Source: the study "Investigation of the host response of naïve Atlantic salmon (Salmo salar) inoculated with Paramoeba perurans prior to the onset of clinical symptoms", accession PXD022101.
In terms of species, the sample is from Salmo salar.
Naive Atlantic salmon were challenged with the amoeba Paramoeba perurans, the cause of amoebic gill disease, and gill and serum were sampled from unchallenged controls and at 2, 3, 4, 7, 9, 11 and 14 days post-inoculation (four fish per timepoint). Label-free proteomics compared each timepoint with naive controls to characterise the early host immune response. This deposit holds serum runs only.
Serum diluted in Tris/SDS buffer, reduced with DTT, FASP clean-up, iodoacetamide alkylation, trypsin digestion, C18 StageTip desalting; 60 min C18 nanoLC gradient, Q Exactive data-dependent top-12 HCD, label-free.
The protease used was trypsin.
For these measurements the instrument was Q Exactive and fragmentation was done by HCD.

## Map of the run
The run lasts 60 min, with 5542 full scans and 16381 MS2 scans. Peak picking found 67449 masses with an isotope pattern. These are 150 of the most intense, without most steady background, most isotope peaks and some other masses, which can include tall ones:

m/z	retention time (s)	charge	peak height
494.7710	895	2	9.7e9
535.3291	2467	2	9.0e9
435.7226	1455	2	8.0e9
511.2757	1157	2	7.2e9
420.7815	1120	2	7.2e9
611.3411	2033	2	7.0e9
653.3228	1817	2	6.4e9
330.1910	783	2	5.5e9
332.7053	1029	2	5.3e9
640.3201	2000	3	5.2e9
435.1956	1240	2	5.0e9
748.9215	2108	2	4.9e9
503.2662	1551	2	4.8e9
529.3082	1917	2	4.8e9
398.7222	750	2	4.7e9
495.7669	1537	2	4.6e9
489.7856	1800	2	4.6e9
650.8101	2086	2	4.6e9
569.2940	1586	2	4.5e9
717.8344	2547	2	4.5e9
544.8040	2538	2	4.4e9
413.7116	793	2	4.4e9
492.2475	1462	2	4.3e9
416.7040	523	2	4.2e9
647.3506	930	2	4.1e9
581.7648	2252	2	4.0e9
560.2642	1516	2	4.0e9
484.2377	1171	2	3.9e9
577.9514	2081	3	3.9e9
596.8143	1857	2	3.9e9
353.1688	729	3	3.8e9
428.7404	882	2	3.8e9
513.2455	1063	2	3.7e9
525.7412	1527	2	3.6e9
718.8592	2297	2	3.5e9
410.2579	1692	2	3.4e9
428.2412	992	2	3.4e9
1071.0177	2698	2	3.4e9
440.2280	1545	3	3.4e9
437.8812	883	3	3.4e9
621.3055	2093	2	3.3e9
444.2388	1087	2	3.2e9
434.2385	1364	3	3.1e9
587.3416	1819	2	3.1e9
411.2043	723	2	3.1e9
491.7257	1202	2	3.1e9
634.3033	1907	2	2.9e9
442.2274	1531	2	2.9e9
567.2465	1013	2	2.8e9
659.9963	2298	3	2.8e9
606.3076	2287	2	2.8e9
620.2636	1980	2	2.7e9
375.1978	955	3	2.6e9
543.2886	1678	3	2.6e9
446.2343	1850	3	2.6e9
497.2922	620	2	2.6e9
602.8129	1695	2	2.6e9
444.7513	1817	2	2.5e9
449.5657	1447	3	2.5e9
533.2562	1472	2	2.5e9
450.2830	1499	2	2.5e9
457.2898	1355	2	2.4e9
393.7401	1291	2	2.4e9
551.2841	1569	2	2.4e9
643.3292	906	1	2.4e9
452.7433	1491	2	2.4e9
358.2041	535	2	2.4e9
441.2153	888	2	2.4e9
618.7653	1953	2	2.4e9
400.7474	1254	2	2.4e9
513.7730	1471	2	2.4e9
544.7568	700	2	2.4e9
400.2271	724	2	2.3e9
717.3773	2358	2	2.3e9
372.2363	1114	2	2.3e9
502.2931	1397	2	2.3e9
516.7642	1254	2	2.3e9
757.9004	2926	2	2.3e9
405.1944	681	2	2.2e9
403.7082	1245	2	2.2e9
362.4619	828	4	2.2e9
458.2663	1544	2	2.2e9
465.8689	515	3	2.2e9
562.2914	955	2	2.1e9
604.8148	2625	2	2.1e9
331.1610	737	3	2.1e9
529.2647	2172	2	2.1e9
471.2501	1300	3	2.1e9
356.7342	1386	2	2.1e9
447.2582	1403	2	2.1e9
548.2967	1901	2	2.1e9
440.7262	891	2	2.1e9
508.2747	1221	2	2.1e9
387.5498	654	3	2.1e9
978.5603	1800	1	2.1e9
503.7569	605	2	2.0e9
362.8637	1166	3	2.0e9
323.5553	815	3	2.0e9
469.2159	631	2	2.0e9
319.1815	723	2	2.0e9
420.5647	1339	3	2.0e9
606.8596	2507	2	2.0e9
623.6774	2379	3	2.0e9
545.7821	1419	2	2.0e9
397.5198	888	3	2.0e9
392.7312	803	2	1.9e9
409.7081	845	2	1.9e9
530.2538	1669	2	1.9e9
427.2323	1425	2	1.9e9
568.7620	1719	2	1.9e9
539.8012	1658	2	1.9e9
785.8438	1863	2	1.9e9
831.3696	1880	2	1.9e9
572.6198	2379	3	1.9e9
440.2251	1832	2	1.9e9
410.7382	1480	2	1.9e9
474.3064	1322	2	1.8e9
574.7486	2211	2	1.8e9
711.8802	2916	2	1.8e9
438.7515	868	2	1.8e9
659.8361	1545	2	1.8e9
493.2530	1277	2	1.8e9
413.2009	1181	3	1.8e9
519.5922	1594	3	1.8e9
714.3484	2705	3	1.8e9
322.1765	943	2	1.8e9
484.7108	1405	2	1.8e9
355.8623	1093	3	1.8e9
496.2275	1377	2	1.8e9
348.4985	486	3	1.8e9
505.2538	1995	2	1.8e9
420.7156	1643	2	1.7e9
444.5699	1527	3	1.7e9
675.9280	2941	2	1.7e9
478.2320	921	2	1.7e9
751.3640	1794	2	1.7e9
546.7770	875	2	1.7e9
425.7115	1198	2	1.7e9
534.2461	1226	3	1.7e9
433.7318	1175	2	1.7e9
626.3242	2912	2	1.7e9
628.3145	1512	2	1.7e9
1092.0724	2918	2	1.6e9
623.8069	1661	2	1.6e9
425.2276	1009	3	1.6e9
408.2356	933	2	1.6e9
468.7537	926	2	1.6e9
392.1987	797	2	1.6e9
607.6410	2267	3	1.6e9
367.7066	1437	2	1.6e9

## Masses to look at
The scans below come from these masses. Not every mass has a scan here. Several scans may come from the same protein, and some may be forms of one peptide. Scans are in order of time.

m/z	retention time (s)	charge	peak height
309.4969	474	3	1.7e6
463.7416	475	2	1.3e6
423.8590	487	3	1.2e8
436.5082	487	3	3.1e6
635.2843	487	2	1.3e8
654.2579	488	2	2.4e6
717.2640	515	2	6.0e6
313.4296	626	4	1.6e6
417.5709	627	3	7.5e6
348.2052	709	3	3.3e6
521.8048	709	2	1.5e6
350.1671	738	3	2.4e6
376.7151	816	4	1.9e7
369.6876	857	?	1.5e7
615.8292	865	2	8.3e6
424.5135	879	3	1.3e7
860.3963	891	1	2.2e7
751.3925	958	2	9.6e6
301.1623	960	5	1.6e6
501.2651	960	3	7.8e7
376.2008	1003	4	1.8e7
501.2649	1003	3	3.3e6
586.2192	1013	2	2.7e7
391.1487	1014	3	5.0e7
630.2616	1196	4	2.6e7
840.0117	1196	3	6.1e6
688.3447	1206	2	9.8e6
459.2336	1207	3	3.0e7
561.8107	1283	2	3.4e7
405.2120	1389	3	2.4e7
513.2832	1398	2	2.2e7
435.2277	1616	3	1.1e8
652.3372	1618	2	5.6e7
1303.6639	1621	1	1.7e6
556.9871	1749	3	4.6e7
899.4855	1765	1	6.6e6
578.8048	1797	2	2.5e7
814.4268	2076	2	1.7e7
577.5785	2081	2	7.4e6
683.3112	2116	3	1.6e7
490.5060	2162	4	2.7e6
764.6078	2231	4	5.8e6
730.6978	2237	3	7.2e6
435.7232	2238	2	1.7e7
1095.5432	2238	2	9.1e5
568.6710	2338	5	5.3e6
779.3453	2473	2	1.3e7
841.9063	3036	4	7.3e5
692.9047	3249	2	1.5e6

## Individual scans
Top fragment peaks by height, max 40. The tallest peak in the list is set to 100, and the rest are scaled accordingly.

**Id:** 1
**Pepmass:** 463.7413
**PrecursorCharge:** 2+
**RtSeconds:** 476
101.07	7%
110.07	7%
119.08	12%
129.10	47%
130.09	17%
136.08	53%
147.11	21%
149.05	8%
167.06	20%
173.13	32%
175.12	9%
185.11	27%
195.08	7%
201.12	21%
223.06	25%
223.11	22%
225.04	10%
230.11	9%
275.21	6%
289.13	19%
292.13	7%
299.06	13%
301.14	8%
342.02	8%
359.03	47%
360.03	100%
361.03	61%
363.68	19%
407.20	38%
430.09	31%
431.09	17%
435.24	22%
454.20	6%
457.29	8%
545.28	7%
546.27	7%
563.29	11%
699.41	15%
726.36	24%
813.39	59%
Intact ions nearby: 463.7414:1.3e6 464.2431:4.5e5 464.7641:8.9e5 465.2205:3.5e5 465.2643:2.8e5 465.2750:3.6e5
Peak annotations: {"immonium Q": 101.07, "y1-H2O+": 129.10, "y1-NH3+": 130.09, "immonium Y": 136.08, "y1+": 147.11, "a2+": 173.13, "b2+": 201.12, "y2+": 275.21, "y5++": 363.68, "y6++": 407.20, "y3+": 435.24, "y4-H2O+": 545.28, "y4-NH3+": 546.27, "y4+": 563.29, "y5+": 726.36, "y6+": 813.39}
Possible identities:
- ISYQC[+57.0215]KK, probability 0.99
Protein: Complement factor H (cfhl5, A0ABM3CBB4)

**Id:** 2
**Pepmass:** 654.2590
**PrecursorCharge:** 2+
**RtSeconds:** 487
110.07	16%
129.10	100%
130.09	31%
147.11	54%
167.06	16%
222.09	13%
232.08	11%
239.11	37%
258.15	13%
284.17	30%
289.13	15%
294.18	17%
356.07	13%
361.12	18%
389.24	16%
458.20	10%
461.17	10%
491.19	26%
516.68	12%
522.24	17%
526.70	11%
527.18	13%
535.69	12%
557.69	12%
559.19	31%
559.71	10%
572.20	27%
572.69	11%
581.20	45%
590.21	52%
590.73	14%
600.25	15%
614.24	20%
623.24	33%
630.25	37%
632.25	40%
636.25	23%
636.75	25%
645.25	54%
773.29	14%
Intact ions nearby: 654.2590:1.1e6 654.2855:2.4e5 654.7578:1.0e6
Peak annotations: {"y1-H2O+": 129.10, "y1-NH3+": 130.09, "y1+": 147.11, "y2-H2O+": 258.15, "b2+": 289.13, "y3+": 389.24, "b4+": 491.19, "b9++": 516.68, "b10-H2O++": 572.20, "b10-NH3++": 572.69, "b10++": 581.20, "y10++": 590.21, "p-H2O++": 645.25}
Possible identities:
- KC[+57.0215]SDSTSDLEK plus a calcium ion in place of two protons (+37.947 Da), site not determined, probability 0.90
Protein: Serotransferrin-1 (tf1, P80426) (or a close relative)

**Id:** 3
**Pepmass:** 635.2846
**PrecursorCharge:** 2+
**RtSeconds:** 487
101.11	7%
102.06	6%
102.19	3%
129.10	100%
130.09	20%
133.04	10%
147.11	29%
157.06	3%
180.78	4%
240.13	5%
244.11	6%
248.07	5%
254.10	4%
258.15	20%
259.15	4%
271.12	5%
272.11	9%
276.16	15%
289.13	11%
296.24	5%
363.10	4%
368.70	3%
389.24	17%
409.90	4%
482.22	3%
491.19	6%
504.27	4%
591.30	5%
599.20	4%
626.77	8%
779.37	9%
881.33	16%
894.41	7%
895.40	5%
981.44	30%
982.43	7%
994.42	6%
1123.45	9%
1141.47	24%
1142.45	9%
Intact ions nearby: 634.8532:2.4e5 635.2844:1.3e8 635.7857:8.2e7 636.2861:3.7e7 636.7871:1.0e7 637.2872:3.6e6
Against scan 2, the neutral mass is about 37.95 Da lighter. Shared peaks include that scan's b2+, b4+, y1+ and y3+.
Peak annotations: {"a1+": 101.11, "immonium E": 102.06, "y1-H2O+": 129.10, "y1-NH3+": 130.09, "immonium C(cam)": 133.04, "y1+": 147.11, "internal-C[+57.0215]S": 248.07, "y2-H2O+": 258.15, "b2-H2O+": 271.12, "b2-NH3+": 272.11, "y2+": 276.16, "b2+": 289.13, "internal-C[+57.0215]SD": 363.10, "y3+": 389.24, "y9-H2O++": 482.22, "b4+": 491.19, "y4+": 504.27, "y5+": 591.30, "p-NH3++": 626.77, "y7+": 779.37, "b8+": 881.33, "y8+": 894.41, "y9+": 981.44, "b9+": 994.42, "b10+": 1123.45, "y10+": 1141.47}
Possible identities:
- KC[+57.0215]SDSTSDLEK, probability 0.99
Protein: Serotransferrin-1 (tf1, P80426) (or a close relative)

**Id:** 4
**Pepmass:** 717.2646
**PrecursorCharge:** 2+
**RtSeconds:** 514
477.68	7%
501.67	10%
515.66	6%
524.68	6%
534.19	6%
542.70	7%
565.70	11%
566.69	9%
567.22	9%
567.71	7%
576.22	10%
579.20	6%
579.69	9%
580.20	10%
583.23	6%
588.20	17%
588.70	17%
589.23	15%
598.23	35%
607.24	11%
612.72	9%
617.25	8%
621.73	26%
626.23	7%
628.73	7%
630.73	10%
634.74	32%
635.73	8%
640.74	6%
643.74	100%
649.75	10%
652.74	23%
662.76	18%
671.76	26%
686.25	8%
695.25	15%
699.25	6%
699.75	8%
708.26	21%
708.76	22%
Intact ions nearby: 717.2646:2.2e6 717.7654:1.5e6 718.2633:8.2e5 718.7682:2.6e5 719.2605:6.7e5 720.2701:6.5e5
Peak annotations: no assignments
Possible identities: no reliable match

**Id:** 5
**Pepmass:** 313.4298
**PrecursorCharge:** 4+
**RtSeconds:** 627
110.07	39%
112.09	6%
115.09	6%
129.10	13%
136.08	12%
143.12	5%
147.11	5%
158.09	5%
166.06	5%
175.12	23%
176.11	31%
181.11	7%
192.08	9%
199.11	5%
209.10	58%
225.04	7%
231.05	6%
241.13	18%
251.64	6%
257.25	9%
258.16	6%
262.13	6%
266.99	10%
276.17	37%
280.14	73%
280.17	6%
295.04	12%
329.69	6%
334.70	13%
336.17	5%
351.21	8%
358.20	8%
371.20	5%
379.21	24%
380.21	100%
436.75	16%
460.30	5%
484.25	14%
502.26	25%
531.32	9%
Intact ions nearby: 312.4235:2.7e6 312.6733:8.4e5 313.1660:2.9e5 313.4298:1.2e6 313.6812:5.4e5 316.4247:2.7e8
Peak annotations: {"immonium H": 110.07, "immonium R-NH3": 112.09, "y1-NH3+": 158.09, "y1+": 175.12, "a2+": 181.11, "b2+": 209.10, "y4++": 251.64, "y2-H2O+": 258.16, "b3-H2O+": 262.13, "y2+": 276.17, "b3+": 280.14, "y5++": 329.69, "a4+": 351.21, "y6-H2O++": 371.20, "b4+": 379.21, "y6++": 380.21, "y7++": 436.75, "y4-H2O+": 484.25, "y4+": 502.26}
Possible identities:
- AHAVITRPETR, probability 0.99
Protein: Serotransferrin-1 (tf1, P80426) (or a close relative)

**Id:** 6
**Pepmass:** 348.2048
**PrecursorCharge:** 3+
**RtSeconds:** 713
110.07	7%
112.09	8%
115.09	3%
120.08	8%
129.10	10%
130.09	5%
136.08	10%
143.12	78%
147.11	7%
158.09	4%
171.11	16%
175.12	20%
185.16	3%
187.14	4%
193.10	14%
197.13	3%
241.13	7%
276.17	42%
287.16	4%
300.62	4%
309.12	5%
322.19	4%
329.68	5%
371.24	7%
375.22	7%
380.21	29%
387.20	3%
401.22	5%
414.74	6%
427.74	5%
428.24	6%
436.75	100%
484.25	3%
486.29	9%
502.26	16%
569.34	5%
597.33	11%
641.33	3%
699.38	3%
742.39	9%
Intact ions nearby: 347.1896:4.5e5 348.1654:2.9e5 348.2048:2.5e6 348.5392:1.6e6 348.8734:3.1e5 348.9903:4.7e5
Relative to scan 5, this peptide measures about 208.10 Da lighter. Shared peaks include scan 5's y1+, y2+, y4+, y5++, y6++ and y7++. Moved by the same mass: that scan's b4+ to 171.11 (b2+ here).
Peak annotations: {"immonium R-NH3": 112.09, "a2+": 143.12, "y1-NH3+": 158.09, "b2+": 171.11, "y1+": 175.12, "y2+": 276.17, "y5++": 329.68, "internal-ITR": 371.24, "b7-H2O++": 375.22, "y6++": 380.21, "y3-H2O+": 387.20, "y7-H2O++": 427.74, "y7-NH3++": 428.24, "y7++": 436.75, "y4-H2O+": 484.25, "y8++": 486.29, "y4+": 502.26, "y5-NH3+": 641.33, "y6-NH3+": 742.39}
Possible identities:
- AVITRPETR, probability 0.99
Protein: Serotransferrin-1 (tf1, P80426) (or a close relative)

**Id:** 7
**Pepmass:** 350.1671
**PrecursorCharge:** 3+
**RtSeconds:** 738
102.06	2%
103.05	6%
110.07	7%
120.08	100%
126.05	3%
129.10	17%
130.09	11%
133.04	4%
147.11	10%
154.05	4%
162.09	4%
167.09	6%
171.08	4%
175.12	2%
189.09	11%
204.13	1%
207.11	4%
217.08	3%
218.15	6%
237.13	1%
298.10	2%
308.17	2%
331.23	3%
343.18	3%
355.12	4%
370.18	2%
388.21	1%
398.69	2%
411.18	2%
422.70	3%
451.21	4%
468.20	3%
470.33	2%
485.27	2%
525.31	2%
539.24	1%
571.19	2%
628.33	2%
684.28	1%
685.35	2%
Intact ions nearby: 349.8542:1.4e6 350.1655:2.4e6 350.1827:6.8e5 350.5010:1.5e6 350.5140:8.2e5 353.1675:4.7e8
Peak annotations: {"immonium E": 102.06, "immonium H": 110.07, "immonium F": 120.08, "y1-H2O+": 129.10, "y1-NH3+": 130.09, "immonium C(cam)": 133.04, "y1+": 147.11, "internal-SE-CO": 189.09, "a2+": 207.11, "internal-SE": 217.08, "y2+": 218.15, "internal-H[+57.0215]L": 308.17, "y3+": 331.23, "y5++": 343.18, "internal-C[+57.0215]H[+57.0215]": 355.12, "y6-H2O++": 398.69, "y7++": 451.21, "internal-C[+57.0215]H[+57.0215]L": 468.20, "y4+": 525.31, "internal-C[+57.0215]H[+57.0215]LA": 539.24, "internal-SEC[+57.0215]H[+57.0215]": 571.19, "y5+": 685.35}
Possible identities:
- FSEC[+57.0215]H[+57.0215]LAK, probability 0.75
Protein: Serotransferrin-1 (tf1, P80426) (or a close relative), if the peptide is right

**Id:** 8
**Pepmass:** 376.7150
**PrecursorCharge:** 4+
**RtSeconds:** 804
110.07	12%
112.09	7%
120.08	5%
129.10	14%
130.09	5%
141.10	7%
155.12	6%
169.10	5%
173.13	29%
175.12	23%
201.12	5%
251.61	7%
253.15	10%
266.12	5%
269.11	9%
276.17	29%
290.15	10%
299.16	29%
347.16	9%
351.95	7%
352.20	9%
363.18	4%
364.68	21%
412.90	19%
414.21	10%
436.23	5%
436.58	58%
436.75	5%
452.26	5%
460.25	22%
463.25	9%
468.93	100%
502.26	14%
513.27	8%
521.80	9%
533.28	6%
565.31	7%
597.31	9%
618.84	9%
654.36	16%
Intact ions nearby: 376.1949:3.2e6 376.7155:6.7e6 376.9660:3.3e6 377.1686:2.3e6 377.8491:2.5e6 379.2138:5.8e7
Against scan 5, this peptide measures about 253.14 Da heavier. The peaks in common include scan 5's y1+, y2+, y4+ and y7++. Shifted by that mass: scan 5's b3+ to 533.28 (b5+ here).
Peak annotations: {"immonium H": 110.07, "immonium R-NH3": 112.09, "internal-PA-CO": 141.10, "internal-PA": 169.10, "y1+": 175.12, "internal-AH[+57.0215]": 266.12, "y2+": 276.17, "y12++++": 351.95, "y12++++ 13C": 352.20, "internal-PAH[+57.0215]": 363.18, "y10+++": 412.90, "internal-AH[+57.0215]AV": 436.23, "y11+++": 436.58, "y7++": 436.75, "y12+++": 468.93, "y4+": 502.26, "y9++": 521.80, "b5+": 533.28, "y10++": 618.84, "y11++": 654.36}
Possible identities:
- VPAH[+57.0215]AVITRPETR, probability 0.90
Protein: Serotransferrin-1 (tf1, P80426) (or a close relative)

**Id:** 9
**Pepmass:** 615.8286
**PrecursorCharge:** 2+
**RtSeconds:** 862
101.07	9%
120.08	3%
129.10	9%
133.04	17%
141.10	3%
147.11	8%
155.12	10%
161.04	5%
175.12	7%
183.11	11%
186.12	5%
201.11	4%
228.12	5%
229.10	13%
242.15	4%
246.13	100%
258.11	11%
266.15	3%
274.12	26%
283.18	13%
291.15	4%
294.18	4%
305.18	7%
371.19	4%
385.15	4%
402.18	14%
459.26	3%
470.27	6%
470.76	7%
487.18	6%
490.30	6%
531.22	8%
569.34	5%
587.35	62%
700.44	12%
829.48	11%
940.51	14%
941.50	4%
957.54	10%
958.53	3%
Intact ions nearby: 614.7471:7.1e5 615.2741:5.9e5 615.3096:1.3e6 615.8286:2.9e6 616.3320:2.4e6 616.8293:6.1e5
Peak annotations: {"immonium Q": 101.07, "y1-H2O+": 129.10, "a1+": 133.04, "y1+": 147.11, "internal-LQ": 242.15, "a2+": 246.13, "internal-QE": 258.11, "b2+": 274.12, "internal-PK[+57.0215]": 283.18, "y5++": 294.18, "y3+": 305.18, "internal-LQE": 371.19, "b3-NH3+": 385.15, "b3+": 402.18, "y8-H2O++": 470.27, "y8-NH3++": 470.76, "y4+": 490.30, "b4+": 531.22, "y5-H2O+": 569.34, "y5+": 587.35, "y6+": 700.44, "y7+": 829.48, "y8-NH3+": 940.51, "y8+": 957.54}
Possible identities:
- C[+57.0215]LQEIPK[+57.0215]GTK, probability 0.75
Protein: Serotransferrin-1 (tf1, P80426) (or a close relative), if the peptide is right

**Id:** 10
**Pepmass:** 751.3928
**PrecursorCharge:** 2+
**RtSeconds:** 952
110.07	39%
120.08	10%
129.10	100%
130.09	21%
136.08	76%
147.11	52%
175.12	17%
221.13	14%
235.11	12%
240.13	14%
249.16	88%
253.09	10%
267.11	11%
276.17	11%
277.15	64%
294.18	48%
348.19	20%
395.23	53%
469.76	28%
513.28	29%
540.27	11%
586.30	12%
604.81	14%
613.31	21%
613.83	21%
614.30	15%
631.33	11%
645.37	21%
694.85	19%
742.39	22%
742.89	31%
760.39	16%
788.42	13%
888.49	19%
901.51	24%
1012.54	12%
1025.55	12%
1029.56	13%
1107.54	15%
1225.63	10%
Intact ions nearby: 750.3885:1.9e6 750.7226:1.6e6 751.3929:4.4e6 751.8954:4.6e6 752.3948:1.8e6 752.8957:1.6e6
Peak annotations: {"immonium H": 110.07, "immonium F": 120.08, "y1-H2O+": 129.10, "y1-NH3+": 130.09, "immonium Y": 136.08, "y1+": 147.11, "internal-YA": 235.11, "a2+": 249.16, "internal-DH": 253.09, "internal-EH": 267.11, "y2-H2O+": 276.17, "b2+": 277.15, "y2+": 294.18, "b3+": 348.19, "y3+": 395.23, "y8++": 513.28, "b10++": 604.81, "y10++": 613.31, "b5+": 614.30, "y5+": 645.37, "y11++": 694.85, "b6+": 742.39, "p-NH3++": 742.89, "y6+": 760.39, "y7+": 888.49, "y8+": 1025.55, "b9+": 1107.54, "y10+": 1225.63}
Possible identities:
- LYAEHKDHITFK, probability 0.99
Protein: Complement factor H (cfhl5, A0ABM3CBB4)

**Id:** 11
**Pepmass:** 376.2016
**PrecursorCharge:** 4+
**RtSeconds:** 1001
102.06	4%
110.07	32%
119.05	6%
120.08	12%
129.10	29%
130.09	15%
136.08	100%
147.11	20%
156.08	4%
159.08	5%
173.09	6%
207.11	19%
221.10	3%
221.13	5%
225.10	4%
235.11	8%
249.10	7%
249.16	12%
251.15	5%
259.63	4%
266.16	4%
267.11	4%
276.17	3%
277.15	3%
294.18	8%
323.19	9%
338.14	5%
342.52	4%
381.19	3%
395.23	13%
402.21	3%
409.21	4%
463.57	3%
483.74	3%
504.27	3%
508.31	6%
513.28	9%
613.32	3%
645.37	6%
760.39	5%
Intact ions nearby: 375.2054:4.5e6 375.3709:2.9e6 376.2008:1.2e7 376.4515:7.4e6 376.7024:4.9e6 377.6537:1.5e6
The same neutral mass as scan 10, at another charge. Recurring here: that scan's b2+, y1+, y2+, y3+, y5+, y6+, y8++ and y10++.
Peak annotations: {"immonium E": 102.06, "immonium H": 110.07, "immonium F": 120.08, "y1-H2O+": 129.10, "y1-NH3+": 130.09, "immonium Y": 136.08, "y1+": 147.11, "internal-YA-CO": 207.11, "internal-YA": 235.11, "internal-EH-H2O": 249.10, "a2+": 249.16, "internal-HI": 251.15, "internal-HK": 266.16, "internal-EH": 267.11, "y2-H2O+": 276.17, "b2+": 277.15, "y2+": 294.18, "y5++": 323.19, "internal-AEH": 338.14, "y8+++": 342.52, "y3+": 395.23, "y10+++": 409.21, "y11+++": 463.57, "y8-H2O++": 504.27, "y4+": 508.31, "y8++": 513.28, "y10++": 613.32, "y5+": 645.37, "y6+": 760.39}
Possible identities:
- LYAEHKDHITFK, probability 0.99
Protein: Complement factor H (cfhl5, A0ABM3CBB4)

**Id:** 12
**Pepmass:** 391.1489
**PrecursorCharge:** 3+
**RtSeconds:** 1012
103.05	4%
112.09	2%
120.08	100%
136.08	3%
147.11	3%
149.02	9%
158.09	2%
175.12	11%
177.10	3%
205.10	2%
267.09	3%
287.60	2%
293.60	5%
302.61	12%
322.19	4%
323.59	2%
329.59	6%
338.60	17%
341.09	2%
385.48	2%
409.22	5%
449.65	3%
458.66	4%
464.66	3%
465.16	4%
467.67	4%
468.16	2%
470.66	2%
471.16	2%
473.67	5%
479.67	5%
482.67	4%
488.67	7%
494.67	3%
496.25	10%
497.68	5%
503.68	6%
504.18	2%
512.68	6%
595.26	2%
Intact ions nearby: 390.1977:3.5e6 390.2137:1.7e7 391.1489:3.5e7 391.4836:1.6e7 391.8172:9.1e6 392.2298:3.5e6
Peak annotations: {"immonium R-NH3": 112.09, "immonium F": 120.08, "y1-NH3+": 158.09, "y1+": 175.12, "a2+": 177.10, "b2+": 205.10, "y2+": 322.19, "p-NH3+++": 385.48, "y3+": 409.22, "y4+": 496.25, "y10-H2O++": 503.68, "y10-NH3++": 504.18, "y10++": 512.68}
Possible identities:
- FGSSGSDSSFR plus a calcium ion in place of two protons (+37.947 Da), site not determined, probability 0.90
Protein: Serotransferrin-1 (tf1, P80426) (or a close relative)

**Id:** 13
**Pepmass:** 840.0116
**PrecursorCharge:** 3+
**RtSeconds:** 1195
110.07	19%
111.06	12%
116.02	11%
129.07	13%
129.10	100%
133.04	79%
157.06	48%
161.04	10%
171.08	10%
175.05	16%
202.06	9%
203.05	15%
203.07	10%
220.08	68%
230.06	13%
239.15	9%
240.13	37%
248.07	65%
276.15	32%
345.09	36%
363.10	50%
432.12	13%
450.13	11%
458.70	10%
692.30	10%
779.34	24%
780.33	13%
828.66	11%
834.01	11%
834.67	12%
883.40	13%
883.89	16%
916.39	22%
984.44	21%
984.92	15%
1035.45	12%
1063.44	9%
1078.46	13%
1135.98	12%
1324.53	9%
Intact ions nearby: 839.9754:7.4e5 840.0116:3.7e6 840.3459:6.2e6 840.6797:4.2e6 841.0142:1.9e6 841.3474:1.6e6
Peak annotations: {"immonium H": 110.07, "a1+": 133.04, "internal-SD": 203.07, "a2+": 220.08, "b2-H2O+": 230.06, "b2+": 248.07, "y2+": 276.15, "b3-H2O+": 345.09, "b3+": 363.10, "b4-H2O+": 432.12, "b4+": 450.13, "y7++": 458.70, "y5+": 692.30, "y6+": 779.34, "p-H2O+++": 834.01, "y14++": 883.40, "y14++ 13C": 883.89, "y7+": 916.39, "y16++": 984.44, "y8+": 1063.44, "y18++": 1078.46, "y19++": 1135.98, "y10+": 1324.53}
Possible identities:
- C[+57.0215]SDSTSDLEKAC[+57.0215]TFHSC[+57.0215]QQKE, probability 0.99
Protein: Serotransferrin-1 (tf1, P80426) (or a close relative)

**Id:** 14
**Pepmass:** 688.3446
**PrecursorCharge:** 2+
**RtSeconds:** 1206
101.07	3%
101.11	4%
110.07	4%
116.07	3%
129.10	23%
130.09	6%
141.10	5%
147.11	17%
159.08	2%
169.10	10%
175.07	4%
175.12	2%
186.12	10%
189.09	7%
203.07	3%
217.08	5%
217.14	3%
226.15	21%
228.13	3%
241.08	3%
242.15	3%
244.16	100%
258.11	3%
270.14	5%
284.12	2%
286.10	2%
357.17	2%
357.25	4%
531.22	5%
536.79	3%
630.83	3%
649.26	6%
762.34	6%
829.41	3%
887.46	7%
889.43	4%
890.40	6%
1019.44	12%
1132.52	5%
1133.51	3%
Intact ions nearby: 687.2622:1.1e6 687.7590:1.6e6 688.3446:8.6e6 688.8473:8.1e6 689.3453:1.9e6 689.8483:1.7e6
Peak annotations: {"immonium Q": 101.07, "immonium K": 101.11, "y1-H2O+": 129.10, "y1-NH3+": 130.09, "y1+": 147.11, "a2+": 175.07, "internal-ST": 189.09, "b2+": 203.07, "y2-H2O+": 226.15, "internal-LQ": 242.15, "y2+": 244.16, "internal-QE": 258.11, "b3-H2O+": 286.10, "y3+": 357.25, "internal-C[+57.0215]LQE": 531.22, "y8++": 536.79, "y10++": 630.83, "b5+": 649.26, "b6+": 762.34, "y7+": 887.46, "b7+": 890.40, "b8+": 1019.44, "b9+": 1132.52}
Possible identities:
- DSTK[+57.0215]C[+57.0215]LQEIPK, probability 0.90
Protein: Serotransferrin-1 (tf1, P80426) (or a close relative)

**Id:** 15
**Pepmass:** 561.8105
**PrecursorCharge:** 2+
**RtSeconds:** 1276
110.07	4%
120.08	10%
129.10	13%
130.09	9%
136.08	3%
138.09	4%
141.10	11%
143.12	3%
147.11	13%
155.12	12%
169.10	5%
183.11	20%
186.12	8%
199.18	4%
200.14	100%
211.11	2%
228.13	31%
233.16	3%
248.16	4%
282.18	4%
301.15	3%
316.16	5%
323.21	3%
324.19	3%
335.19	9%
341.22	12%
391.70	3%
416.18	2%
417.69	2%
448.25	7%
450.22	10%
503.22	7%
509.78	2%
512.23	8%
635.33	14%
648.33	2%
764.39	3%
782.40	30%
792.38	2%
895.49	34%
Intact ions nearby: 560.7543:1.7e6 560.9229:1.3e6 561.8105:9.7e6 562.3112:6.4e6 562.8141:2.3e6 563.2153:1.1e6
Peak annotations: {"immonium F": 120.08, "y1-H2O+": 129.10, "y1-NH3+": 130.09, "y1+": 147.11, "a2+": 200.14, "b2-NH3+": 211.11, "b2+": 228.13, "y2+": 248.16, "internal-K[+57.0215]D": 301.15, "b3-H2O+": 323.21, "b3-NH3+": 324.19, "y3+": 335.19, "b3+": 341.22, "y6++": 391.70, "y4+": 450.22, "y5+": 635.33, "y6-H2O+": 764.39, "y6+": 782.40, "y7+": 895.49}
Possible identities:
- NLLFK[+57.0215]DSTK, probability 0.75
Protein: Serotransferrin-1 (tf1, P80426) (or a close relative), if the peptide is right

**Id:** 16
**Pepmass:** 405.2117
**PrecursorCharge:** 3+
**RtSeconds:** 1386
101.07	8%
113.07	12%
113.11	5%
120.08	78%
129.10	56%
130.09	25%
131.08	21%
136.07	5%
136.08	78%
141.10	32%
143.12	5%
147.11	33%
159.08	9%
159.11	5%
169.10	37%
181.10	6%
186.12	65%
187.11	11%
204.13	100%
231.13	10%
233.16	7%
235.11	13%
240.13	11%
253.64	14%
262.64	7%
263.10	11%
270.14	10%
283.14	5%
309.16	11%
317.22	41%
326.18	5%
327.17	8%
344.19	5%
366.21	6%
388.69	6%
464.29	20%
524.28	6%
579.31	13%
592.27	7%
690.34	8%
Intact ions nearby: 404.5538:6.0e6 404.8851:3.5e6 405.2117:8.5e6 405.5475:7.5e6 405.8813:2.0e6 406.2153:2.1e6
Peak annotations: {"immonium Q": 101.07, "immonium F": 120.08, "y1-H2O+": 129.10, "y1-NH3+": 130.09, "a2+": 131.08, "immonium Y": 136.08, "y1+": 147.11, "b2+": 159.08, "y3++": 159.11, "y2-H2O+": 186.12, "y2-NH3+": 187.11, "y2+": 204.13, "internal-DF-CO": 235.11, "internal-DF": 263.10, "b5-H2O++": 309.16, "y3+": 317.22, "b3-H2O+": 326.18, "b3-NH3+": 327.17, "b3+": 344.19, "y4+": 464.29, "y5+": 579.31, "internal-K[+57.0215]YQD": 592.27, "y6-NH3+": 690.34}
Possible identities:
- GTK[+57.0215]YQDFLGK, probability 0.70
- [+57.0215]-GTKYQDFLGK, probability 0.20
Protein: Serotransferrin-1 (tf1, P80426) (or a close relative)

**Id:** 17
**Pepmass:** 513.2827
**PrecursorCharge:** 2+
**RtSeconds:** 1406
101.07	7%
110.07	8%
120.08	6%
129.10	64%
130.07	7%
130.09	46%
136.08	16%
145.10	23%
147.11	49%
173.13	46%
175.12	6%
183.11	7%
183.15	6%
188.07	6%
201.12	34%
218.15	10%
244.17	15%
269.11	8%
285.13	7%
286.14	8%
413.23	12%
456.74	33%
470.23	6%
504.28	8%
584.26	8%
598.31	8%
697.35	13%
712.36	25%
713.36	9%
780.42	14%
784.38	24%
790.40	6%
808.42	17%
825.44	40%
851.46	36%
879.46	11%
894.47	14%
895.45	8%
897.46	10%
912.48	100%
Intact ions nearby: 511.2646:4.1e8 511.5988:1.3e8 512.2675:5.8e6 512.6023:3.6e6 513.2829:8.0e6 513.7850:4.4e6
Peak annotations: no assignments
Possible identities: none found

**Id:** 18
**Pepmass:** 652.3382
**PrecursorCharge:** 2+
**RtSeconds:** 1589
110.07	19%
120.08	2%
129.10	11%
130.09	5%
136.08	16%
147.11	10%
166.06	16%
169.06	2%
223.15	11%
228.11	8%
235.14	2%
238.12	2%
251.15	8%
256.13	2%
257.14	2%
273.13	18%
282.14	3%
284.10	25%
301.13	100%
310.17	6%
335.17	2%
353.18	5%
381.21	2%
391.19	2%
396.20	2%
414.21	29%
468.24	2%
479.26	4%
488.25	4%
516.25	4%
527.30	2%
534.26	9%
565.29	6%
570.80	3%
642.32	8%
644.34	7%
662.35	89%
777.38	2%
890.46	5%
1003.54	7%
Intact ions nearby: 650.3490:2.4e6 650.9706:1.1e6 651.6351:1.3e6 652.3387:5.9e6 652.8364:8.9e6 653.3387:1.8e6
Peak annotations: {"immonium H": 110.07, "y1-H2O+": 129.10, "y1-NH3+": 130.09, "immonium Y": 136.08, "y1+": 147.11, "internal-HI-CO": 223.15, "internal-PSA-H2O": 238.12, "internal-HI": 251.15, "internal-PSA": 256.13, "a2+": 273.13, "internal-PPS": 282.14, "b2+": 301.13, "y2+": 310.17, "internal-PPSA": 353.18, "y3+": 381.21, "b3-H2O+": 396.20, "b3+": 414.21, "y4+": 468.24, "internal-HILD": 479.26, "internal-PPSAY": 516.25, "b4+": 527.30, "y5+": 565.29, "y10++": 570.80, "b5+": 642.32, "y6-H2O+": 644.34, "y6+": 662.35, "y7+": 777.38, "y8+": 890.46, "y9+": 1003.54}
Possible identities:
- YHILDPPSAYK, probability 0.99
Protein: Complement factor H (cfhl5, A0ABM3CBB4)

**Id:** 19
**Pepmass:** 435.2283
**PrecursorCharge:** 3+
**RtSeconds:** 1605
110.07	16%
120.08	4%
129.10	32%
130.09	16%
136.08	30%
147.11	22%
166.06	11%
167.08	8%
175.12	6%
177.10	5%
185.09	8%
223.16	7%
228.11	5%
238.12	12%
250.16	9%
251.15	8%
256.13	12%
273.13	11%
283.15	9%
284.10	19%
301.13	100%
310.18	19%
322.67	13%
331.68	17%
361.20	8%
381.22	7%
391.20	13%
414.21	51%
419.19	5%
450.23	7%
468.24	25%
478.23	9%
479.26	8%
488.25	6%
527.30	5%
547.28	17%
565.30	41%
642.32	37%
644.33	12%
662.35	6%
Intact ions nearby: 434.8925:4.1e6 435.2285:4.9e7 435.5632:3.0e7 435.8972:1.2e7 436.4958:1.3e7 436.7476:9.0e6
Same neutral mass as scan 18, at another charge and at about the same time. Recurring here: scan 18's b4+, b5+, y1+, y2+, y3+, y4+, y5+ and y6+.
Peak annotations: {"immonium H": 110.07, "y1-H2O+": 129.10, "y1-NH3+": 130.09, "immonium Y": 136.08, "y1+": 147.11, "internal-PS-H2O": 167.08, "internal-PS": 185.09, "internal-HI-CO": 223.16, "internal-PSA-H2O": 238.12, "internal-HI": 251.15, "internal-PSA": 256.13, "a2+": 273.13, "y5++": 283.15, "b2+": 301.13, "y2+": 310.18, "y6++": 331.68, "y3+": 381.22, "b3+": 414.21, "internal-PSAY": 419.19, "y4-H2O+": 450.23, "y4+": 468.24, "internal-HILD": 479.26, "b4+": 527.30, "y5-H2O+": 547.28, "y5+": 565.30, "b5+": 642.32, "y6+": 662.35}
Possible identities:
- YHILDPPSAYK, probability 0.99
Protein: Complement factor H (cfhl5, A0ABM3CBB4)

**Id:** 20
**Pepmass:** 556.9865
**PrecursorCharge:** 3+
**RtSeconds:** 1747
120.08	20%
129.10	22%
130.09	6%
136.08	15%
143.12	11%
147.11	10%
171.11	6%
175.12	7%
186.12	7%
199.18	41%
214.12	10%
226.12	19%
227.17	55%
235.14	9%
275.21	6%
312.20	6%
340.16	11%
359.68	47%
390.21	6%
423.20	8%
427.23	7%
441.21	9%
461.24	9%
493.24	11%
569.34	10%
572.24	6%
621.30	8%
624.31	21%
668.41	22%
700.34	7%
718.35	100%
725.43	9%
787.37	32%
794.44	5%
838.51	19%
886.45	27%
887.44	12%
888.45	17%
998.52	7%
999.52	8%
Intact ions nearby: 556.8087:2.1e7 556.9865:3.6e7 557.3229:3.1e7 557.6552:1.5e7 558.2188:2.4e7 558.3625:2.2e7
Peak annotations: {"y1-H2O+": 129.10, "y1-NH3+": 130.09, "y1+": 147.11, "internal-PQN": 340.16, "y6++": 359.68, "internal-NVNV": 427.23, "internal-PQNT": 441.21, "y4+": 493.24, "b5+": 569.34, "internal-PQNTM": 572.24, "y5+": 621.30, "b6+": 668.41, "y6-H2O+": 700.34, "y6+": 718.35, "b8+": 838.51, "y8+": 888.45}
Possible identities:
- IKNVNVIGIPQNTMK, probability 0.99
Protein: Complement factor H (cfhl5, A0ABM3CBB4)

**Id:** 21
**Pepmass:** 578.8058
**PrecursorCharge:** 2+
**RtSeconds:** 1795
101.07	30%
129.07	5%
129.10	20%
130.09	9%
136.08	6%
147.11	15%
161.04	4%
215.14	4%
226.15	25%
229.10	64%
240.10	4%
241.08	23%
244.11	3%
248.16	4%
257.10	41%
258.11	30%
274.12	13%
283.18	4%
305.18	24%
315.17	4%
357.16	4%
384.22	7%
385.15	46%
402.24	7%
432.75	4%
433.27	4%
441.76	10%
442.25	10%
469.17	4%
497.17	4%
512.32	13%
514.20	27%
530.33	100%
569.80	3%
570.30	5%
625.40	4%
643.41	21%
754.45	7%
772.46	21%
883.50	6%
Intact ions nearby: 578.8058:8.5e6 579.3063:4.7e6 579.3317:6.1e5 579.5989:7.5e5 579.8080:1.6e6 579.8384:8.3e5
Peak annotations: {"y1-H2O+": 129.10, "y1-NH3+": 130.09, "y1+": 147.11, "internal-PK": 226.15, "internal-Q[-17.0265]E": 241.08, "y2+": 248.16, "b2+": 274.12, "internal-PKG": 283.18, "y3+": 305.18, "a3+": 357.16, "internal-PKGT": 384.22, "b3+": 385.15, "y4+": 433.27, "y8++": 442.25, "b4-NH3+": 497.17, "y5-H2O+": 512.32, "b4+": 514.20, "y5+": 530.33, "p-H2O++": 569.80, "p-NH3++": 570.30, "y6-H2O+": 625.40, "y6+": 643.41, "y7-H2O+": 754.45, "y7+": 772.46, "y8+": 883.50}
Possible identities:
- C[+57.0215]LQ[-17.0265]EIPKGTK, probability 0.75
Protein: Serotransferrin-1 (tf1, P80426) (or a close relative), if the peptide is right

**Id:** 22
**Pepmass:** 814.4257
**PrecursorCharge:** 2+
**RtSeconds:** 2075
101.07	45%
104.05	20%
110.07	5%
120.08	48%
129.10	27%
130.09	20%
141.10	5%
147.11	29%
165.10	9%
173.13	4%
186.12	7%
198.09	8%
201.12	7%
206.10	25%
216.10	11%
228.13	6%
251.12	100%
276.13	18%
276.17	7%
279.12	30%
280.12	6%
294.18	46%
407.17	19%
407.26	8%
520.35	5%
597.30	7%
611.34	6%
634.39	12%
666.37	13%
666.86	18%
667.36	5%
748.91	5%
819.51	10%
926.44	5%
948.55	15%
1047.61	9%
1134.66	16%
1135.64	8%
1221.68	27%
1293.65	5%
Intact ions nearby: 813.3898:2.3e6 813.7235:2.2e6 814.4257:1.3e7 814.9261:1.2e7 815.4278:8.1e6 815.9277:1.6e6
Peak annotations: {"immonium Q": 101.07, "immonium M": 104.05, "immonium F": 120.08, "y1-H2O+": 129.10, "y1-NH3+": 130.09, "y1+": 147.11, "internal-QS-H2O": 198.09, "internal-QS": 216.10, "internal-NL": 228.13, "a2+": 251.12, "internal-FQ": 276.13, "y2-H2O+": 276.17, "b2+": 279.12, "y2+": 294.18, "b3+": 407.17, "y3+": 407.26, "y4+": 520.35, "y10++": 611.34, "y5+": 634.39, "y11-H2O++": 666.37, "y11-NH3++": 666.86, "y12++": 748.91, "y6+": 819.51, "y7+": 948.55, "y8+": 1047.61, "y9+": 1134.66, "y10+": 1221.68}
Possible identities:
- MFQSSVEK[+57.0215]NLLFK, probability 0.75
Protein: Serotransferrin-1 (tf1, P80426) (or a close relative), if the peptide is right

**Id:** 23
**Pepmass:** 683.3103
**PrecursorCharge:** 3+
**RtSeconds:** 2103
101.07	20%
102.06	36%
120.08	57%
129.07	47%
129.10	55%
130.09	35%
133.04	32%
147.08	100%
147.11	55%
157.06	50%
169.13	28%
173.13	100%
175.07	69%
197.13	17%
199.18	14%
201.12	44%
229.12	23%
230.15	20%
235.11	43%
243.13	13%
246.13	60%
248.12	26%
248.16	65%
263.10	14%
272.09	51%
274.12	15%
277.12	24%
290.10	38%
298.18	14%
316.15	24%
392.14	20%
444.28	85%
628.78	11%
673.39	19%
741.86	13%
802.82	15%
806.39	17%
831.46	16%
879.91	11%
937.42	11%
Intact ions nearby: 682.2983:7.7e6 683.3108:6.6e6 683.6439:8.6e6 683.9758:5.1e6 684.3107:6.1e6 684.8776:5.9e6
Peak annotations: {"immonium Q": 101.07, "immonium E": 102.06, "immonium F": 120.08, "y1-H2O+": 129.10, "y1-NH3+": 130.09, "immonium C(cam)": 133.04, "a2+": 147.08, "y1+": 147.11, "b2-H2O+": 157.06, "internal-PV-CO": 169.13, "internal-VT-CO": 173.13, "b2+": 175.07, "internal-PV": 197.13, "internal-VT": 201.12, "y2-H2O+": 230.15, "internal-DF-CO": 235.11, "internal-EL": 243.13, "internal-LC[+57.0215]-CO": 246.13, "y2+": 248.16, "internal-DF": 263.10, "b3-H2O+": 272.09, "internal-LC[+57.0215]": 274.12, "internal-FE": 277.12, "b3+": 290.10, "internal-PVT": 298.18, "internal-DFE": 392.14, "y4+": 444.28, "y11++": 628.78, "y6+": 673.39, "y13++": 741.86, "y14++": 806.39, "y8+": 831.46, "y15++": 879.91, "y16++": 937.42}
Possible identities:
- SSDFELLC[+57.0215]QDGTTQPVTK, carrying a sodium ion in place of a proton (+21.982 Da) at an undetermined site, probability 0.90
Protein: Serotransferrin-1 (tf1, P80426) (or a close relative)

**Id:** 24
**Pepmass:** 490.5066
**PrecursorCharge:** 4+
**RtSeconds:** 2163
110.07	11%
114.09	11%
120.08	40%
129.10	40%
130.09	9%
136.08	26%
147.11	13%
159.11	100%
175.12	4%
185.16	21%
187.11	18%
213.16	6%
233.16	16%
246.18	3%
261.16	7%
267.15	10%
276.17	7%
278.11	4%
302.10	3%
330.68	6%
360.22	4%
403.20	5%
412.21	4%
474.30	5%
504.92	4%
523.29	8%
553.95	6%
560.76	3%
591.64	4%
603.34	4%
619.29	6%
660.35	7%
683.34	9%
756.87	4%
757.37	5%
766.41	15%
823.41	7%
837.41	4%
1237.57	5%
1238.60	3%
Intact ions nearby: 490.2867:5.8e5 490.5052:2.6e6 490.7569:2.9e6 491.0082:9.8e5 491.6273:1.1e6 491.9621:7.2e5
Peak annotations: no assignments
Possible identities: no reliable match

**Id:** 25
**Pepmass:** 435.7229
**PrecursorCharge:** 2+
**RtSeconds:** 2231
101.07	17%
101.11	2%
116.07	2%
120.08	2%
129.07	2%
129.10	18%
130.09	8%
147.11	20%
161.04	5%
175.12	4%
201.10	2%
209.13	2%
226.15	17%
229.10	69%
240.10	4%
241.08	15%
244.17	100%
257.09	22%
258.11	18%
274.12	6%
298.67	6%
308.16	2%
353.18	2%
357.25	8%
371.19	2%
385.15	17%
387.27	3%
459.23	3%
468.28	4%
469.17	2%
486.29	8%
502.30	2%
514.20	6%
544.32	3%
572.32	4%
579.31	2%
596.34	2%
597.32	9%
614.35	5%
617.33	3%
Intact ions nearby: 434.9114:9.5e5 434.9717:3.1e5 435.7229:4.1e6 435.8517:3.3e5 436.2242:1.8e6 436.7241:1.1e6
Against scan 14, this peptide measures about 505.24 Da lighter. The peaks in common include that scan's y1+, y2+ and y3+. Shifted by that mass: that scan's b6+ to 257.09 (b2+ here), b7+ to 385.15 (b3+ here), b8+ to 514.20 (b4+ here).
Peak annotations: {"immonium Q": 101.07, "immonium K": 101.11, "y1-H2O+": 129.10, "y1-NH3+": 130.09, "y1+": 147.11, "y2-H2O+": 226.15, "a2+": 229.10, "internal-QE-H2O": 240.10, "y2+": 244.17, "b2+": 257.09, "internal-QE": 258.11, "y5-H2O++": 298.67, "internal-LQE-H2O": 353.18, "y3+": 357.25, "internal-LQE": 371.19, "b3+": 385.15, "y4-H2O+": 468.28, "y4+": 486.29, "b4+": 514.20, "y5-H2O+": 596.34, "y5-NH3+": 597.32, "y5+": 614.35}
Possible identities:
- C[+39.9949]LQEIPK, probability 0.75
Protein: Serotransferrin-1 (tf1, P80426) (or a close relative), if the peptide is right

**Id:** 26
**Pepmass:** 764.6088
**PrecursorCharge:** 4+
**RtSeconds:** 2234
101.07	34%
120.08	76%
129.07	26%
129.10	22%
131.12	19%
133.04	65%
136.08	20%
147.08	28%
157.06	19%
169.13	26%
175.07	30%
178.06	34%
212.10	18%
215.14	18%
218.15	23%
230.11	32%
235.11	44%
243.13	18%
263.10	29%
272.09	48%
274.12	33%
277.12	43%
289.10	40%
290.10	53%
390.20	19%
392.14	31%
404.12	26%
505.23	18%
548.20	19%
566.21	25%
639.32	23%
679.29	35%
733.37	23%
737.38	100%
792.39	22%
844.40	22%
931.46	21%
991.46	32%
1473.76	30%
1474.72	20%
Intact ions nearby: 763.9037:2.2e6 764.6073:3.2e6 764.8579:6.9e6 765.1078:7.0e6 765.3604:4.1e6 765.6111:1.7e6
Peak annotations: {"immonium Q": 101.07, "immonium F": 120.08, "y1-H2O+": 129.10, "immonium C(cam)": 133.04, "a2+": 147.08, "b2-H2O+": 157.06, "b2+": 175.07, "internal-TQ-H2O": 212.10, "internal-EL-CO": 215.14, "y2+": 218.15, "internal-TQ": 230.11, "internal-FS": 235.11, "internal-EL": 243.13, "internal-DF": 263.10, "b3-H2O+": 272.09, "internal-LC[+57.0215]": 274.12, "internal-FE": 277.12, "internal-C[+57.0215]Q": 289.10, "b3+": 290.10, "internal-FEL": 390.20, "internal-DFE": 392.14, "internal-C[+57.0215]QD": 404.12, "internal-DFEL": 505.23, "b5-H2O+": 548.20, "b5+": 566.21, "y10++": 639.32, "b6+": 679.29, "y12++": 737.38, "y7+": 844.40, "y8+": 991.46, "y12+": 1473.76}
Possible identities:
- SSDFELLC[+57.0215]QDGTTQPVTK[+57.0215]FSEC[+57.0215]HLAK, probability 0.40
Protein: Serotransferrin-1 (tf1, P80426) (or a close relative), if the peptide is right

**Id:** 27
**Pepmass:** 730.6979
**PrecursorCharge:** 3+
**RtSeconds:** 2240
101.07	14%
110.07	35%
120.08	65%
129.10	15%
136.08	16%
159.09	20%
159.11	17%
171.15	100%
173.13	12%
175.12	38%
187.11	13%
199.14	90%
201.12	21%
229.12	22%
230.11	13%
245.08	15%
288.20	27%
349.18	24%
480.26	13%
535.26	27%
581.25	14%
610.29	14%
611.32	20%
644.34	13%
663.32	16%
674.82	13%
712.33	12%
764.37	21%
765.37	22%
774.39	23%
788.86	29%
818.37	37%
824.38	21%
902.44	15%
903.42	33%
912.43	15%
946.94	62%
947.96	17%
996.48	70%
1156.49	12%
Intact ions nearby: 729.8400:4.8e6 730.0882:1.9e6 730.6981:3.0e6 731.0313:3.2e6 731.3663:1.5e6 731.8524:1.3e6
Peak annotations: {"immonium Q": 101.07, "immonium H": 110.07, "immonium Y": 136.08, "internal-VS-CO": 159.11, "a2+": 171.15, "y1+": 175.12, "internal-VS": 187.11, "b2+": 199.14, "y2+": 288.20, "y5+": 611.32, "y12++": 712.33, "y6+": 774.39, "y14++": 818.37, "y7+": 902.44, "y16++": 903.42, "y17++": 946.94, "y18++": 996.48}
Possible identities:
- VVVSGLPDDDGVIQYGHELR with a sodium ion in place of a proton (+21.982 Da) (unlocalised), probability 0.90
Protein: Complement factor H (cfhl5, A0ABM3CBB4)

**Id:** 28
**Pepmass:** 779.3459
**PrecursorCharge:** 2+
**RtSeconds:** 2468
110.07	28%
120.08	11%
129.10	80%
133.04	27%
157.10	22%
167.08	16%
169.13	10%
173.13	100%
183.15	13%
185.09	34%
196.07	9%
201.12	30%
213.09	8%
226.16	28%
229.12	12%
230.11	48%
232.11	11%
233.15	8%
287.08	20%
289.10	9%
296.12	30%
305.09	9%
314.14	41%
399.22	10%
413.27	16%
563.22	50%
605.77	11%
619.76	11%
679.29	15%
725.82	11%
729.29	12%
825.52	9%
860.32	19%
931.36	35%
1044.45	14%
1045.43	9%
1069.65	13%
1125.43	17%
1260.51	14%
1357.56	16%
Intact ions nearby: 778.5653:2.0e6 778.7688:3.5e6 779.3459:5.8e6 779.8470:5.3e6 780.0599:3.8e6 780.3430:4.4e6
Peak annotations: no assignments
Possible identities: no reliable match

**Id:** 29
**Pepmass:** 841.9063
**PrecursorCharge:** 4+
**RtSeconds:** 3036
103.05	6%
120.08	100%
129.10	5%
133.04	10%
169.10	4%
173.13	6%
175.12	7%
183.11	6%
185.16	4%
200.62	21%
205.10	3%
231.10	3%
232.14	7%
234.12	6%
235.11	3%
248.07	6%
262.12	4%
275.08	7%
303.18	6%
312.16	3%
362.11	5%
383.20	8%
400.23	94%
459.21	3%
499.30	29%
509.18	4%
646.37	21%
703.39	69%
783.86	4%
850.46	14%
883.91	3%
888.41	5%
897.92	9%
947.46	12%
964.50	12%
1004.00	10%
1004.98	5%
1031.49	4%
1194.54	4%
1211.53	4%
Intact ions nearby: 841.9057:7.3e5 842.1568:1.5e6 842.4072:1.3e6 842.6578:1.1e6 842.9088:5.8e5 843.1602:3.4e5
Peak annotations: {"immonium F": 120.08, "immonium C(cam)": 133.04, "internal-PA": 169.10, "a2+": 173.13, "y1+": 175.12, "b2-H2O+": 183.11, "y4++": 200.62, "internal-FG": 205.10, "internal-TE": 231.10, "y2+": 232.14, "internal-NF-CO": 234.12, "internal-FS": 235.11, "internal-SC[+57.0215]": 248.07, "internal-NF": 262.12, "internal-C[+57.0215]N": 275.08, "y3+": 303.18, "b3-H2O+": 312.16, "internal-SC[+57.0215]N": 362.11, "y4-NH3+": 383.20, "y4+": 400.23, "b4+": 459.21, "y5+": 499.30, "internal-FSC[+57.0215]N": 509.18, "y6+": 646.37, "y7+": 703.39, "b13++": 783.86, "y8+": 850.46, "b15++": 897.92, "b16++": 947.46, "y9+": 964.50, "b17++": 1004.00, "b9+": 1031.49, "b10+": 1194.54}
Possible identities:
- VTEESVKEEYKEDDIVLFSC[+57.0215]NFGFVPAGR, probability 0.99
Protein: Complement factor H (cfhl5, A0ABM3CBB4)

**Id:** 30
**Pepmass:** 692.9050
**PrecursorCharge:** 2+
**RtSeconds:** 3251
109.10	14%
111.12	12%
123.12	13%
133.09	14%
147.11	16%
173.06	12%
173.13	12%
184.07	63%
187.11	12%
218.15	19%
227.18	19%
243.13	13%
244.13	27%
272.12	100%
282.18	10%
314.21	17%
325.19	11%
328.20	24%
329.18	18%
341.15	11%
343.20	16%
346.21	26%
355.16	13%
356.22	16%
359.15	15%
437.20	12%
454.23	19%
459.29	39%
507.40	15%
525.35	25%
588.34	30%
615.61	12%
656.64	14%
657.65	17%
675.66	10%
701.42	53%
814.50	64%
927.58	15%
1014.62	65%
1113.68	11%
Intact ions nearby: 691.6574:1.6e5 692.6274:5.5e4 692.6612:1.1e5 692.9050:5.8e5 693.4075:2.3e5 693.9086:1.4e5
Peak annotations: {"y1+": 147.11, "b2+": 173.06, "internal-VS": 187.11, "y2+": 218.15, "internal-IL": 227.18, "internal-LE": 243.13, "a3+": 244.13, "b3+": 272.12, "internal-SIL": 314.21, "y3-H2O+": 328.20, "y3-NH3+": 329.18, "y3+": 346.21, "internal-LLE": 356.22, "y4+": 459.29, "y5+": 588.34, "y6+": 701.42, "y7+": 814.50, "y8+": 927.58, "y9+": 1014.62, "y10+": 1113.68}
Possible identities:
- GDVVSILLELQAK, probability 0.99
Protein: Serotransferrin-1 (tf1, P80426) (or a close relative)

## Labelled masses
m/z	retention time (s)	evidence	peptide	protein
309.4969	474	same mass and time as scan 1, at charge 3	ISYQC[+57.0215]KK	cfhl5
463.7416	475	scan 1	ISYQC[+57.0215]KK	cfhl5
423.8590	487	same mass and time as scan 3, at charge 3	KC[+57.0215]SDSTSDLEK	tf1 (or a close relative)
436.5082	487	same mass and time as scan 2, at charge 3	KC[+57.0215]SDSTSDLEK, carrying a calcium ion in place of two protons (+37.947 Da) at an undetermined site	tf1 (or a close relative)
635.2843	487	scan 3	KC[+57.0215]SDSTSDLEK	tf1 (or a close relative)
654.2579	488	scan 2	KC[+57.0215]SDSTSDLEK and a calcium ion in place of two protons (+37.947 Da), position not fixed by the fragments	tf1 (or a close relative)
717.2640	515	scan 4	unknown	-
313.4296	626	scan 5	AHAVITRPETR	tf1 (or a close relative)
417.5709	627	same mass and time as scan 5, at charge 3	AHAVITRPETR	tf1 (or a close relative)
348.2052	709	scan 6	AVITRPETR	tf1 (or a close relative)
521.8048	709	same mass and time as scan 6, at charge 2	AVITRPETR	tf1 (or a close relative)
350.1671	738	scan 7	FSEC[+57.0215]H[+57.0215]LAK (uncertain)	tf1 (or a close relative), if the peptide is right
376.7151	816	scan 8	VPAH[+57.0215]AVITRPETR	tf1 (or a close relative)
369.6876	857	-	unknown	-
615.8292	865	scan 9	C[+57.0215]LQEIPK[+57.0215]GTK (uncertain)	tf1 (or a close relative), if the peptide is right
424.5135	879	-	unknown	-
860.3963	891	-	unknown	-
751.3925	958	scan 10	LYAEHKDHITFK	cfhl5
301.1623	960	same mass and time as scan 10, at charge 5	LYAEHKDHITFK	cfhl5
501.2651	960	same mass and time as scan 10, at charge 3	LYAEHKDHITFK	cfhl5
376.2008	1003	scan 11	LYAEHKDHITFK	cfhl5
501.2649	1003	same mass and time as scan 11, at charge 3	LYAEHKDHITFK	cfhl5
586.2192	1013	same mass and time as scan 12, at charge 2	FGSSGSDSSFR plus a calcium ion in place of two protons (+37.947 Da), site not determined	tf1 (or a close relative)
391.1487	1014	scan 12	FGSSGSDSSFR with a calcium ion in place of two protons (+37.947 Da); the site is not settled	tf1 (or a close relative)
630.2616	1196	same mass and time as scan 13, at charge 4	C[+57.0215]SDSTSDLEKAC[+57.0215]TFHSC[+57.0215]QQKE	tf1 (or a close relative)
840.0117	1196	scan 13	C[+57.0215]SDSTSDLEKAC[+57.0215]TFHSC[+57.0215]QQKE	tf1 (or a close relative)
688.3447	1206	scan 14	DSTK[+57.0215]C[+57.0215]LQEIPK	tf1 (or a close relative)
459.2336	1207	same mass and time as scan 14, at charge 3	DSTK[+57.0215]C[+57.0215]LQEIPK	tf1 (or a close relative)
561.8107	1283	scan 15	NLLFK[+57.0215]DSTK (uncertain)	tf1 (or a close relative), if the peptide is right
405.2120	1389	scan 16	GTK[+57.0215]YQDFLGK (site uncertain)	tf1 (or a close relative)
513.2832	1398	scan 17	unknown	-
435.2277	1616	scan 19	YHILDPPSAYK	cfhl5
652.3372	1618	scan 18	YHILDPPSAYK	cfhl5
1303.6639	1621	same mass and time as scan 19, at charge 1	YHILDPPSAYK	cfhl5
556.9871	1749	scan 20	IKNVNVIGIPQNTMK	cfhl5
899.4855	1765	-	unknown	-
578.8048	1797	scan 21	C[+57.0215]LQ[-17.0265]EIPKGTK (uncertain)	tf1 (or a close relative), if the peptide is right
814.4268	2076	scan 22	MFQSSVEK[+57.0215]NLLFK (uncertain)	tf1 (or a close relative), if the peptide is right
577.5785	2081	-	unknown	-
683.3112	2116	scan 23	SSDFELLC[+57.0215]QDGTTQPVTK with a sodium ion in place of a proton (+21.982 Da); the site is not settled	tf1 (or a close relative)
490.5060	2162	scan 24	unknown	-
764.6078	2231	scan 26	SSDFELLC[+57.0215]QDGTTQPVTK[+57.0215]FSEC[+57.0215]HLAK (only a guess)	tf1 (or a close relative), if the peptide is right
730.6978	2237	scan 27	VVVSGLPDDDGVIQYGHELR, carrying a sodium ion in place of a proton (+21.982 Da) at an undetermined site	cfhl5
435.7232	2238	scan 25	C[+39.9949]LQEIPK (uncertain)	tf1 (or a close relative), if the peptide is right
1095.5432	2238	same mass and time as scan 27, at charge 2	VVVSGLPDDDGVIQYGHELR + a sodium ion in place of a proton (+21.982 Da) (site open)	cfhl5
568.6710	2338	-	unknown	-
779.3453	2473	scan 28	unknown	-
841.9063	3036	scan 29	VTEESVKEEYKEDDIVLFSC[+57.0215]NFGFVPAGR	cfhl5
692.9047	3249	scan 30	GDVVSILLELQAK	tf1 (or a close relative)

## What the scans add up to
- Scans 1, 10, 11, 18, 19, 20, 27 and 29: 6 peptides of Complement factor H (cfhl5, A0ABM3CBB4). These scans cover residues 52-87, 173-192, 234-248, 324-334 and 375-386 of its 415 residues.
- Scans 2, 3, 5, 6, 8, 12, 13, 14, 16, 23 and 30: 10 peptides of Serotransferrin-1 (tf1, P80426). These scans cover residues 562-579, 588-624, 638-658 and 669-690 of its 690 residues. Each could also come from a close relative. Scans 7, 9, 15, 21, 22, 25 and 26 may belong here too.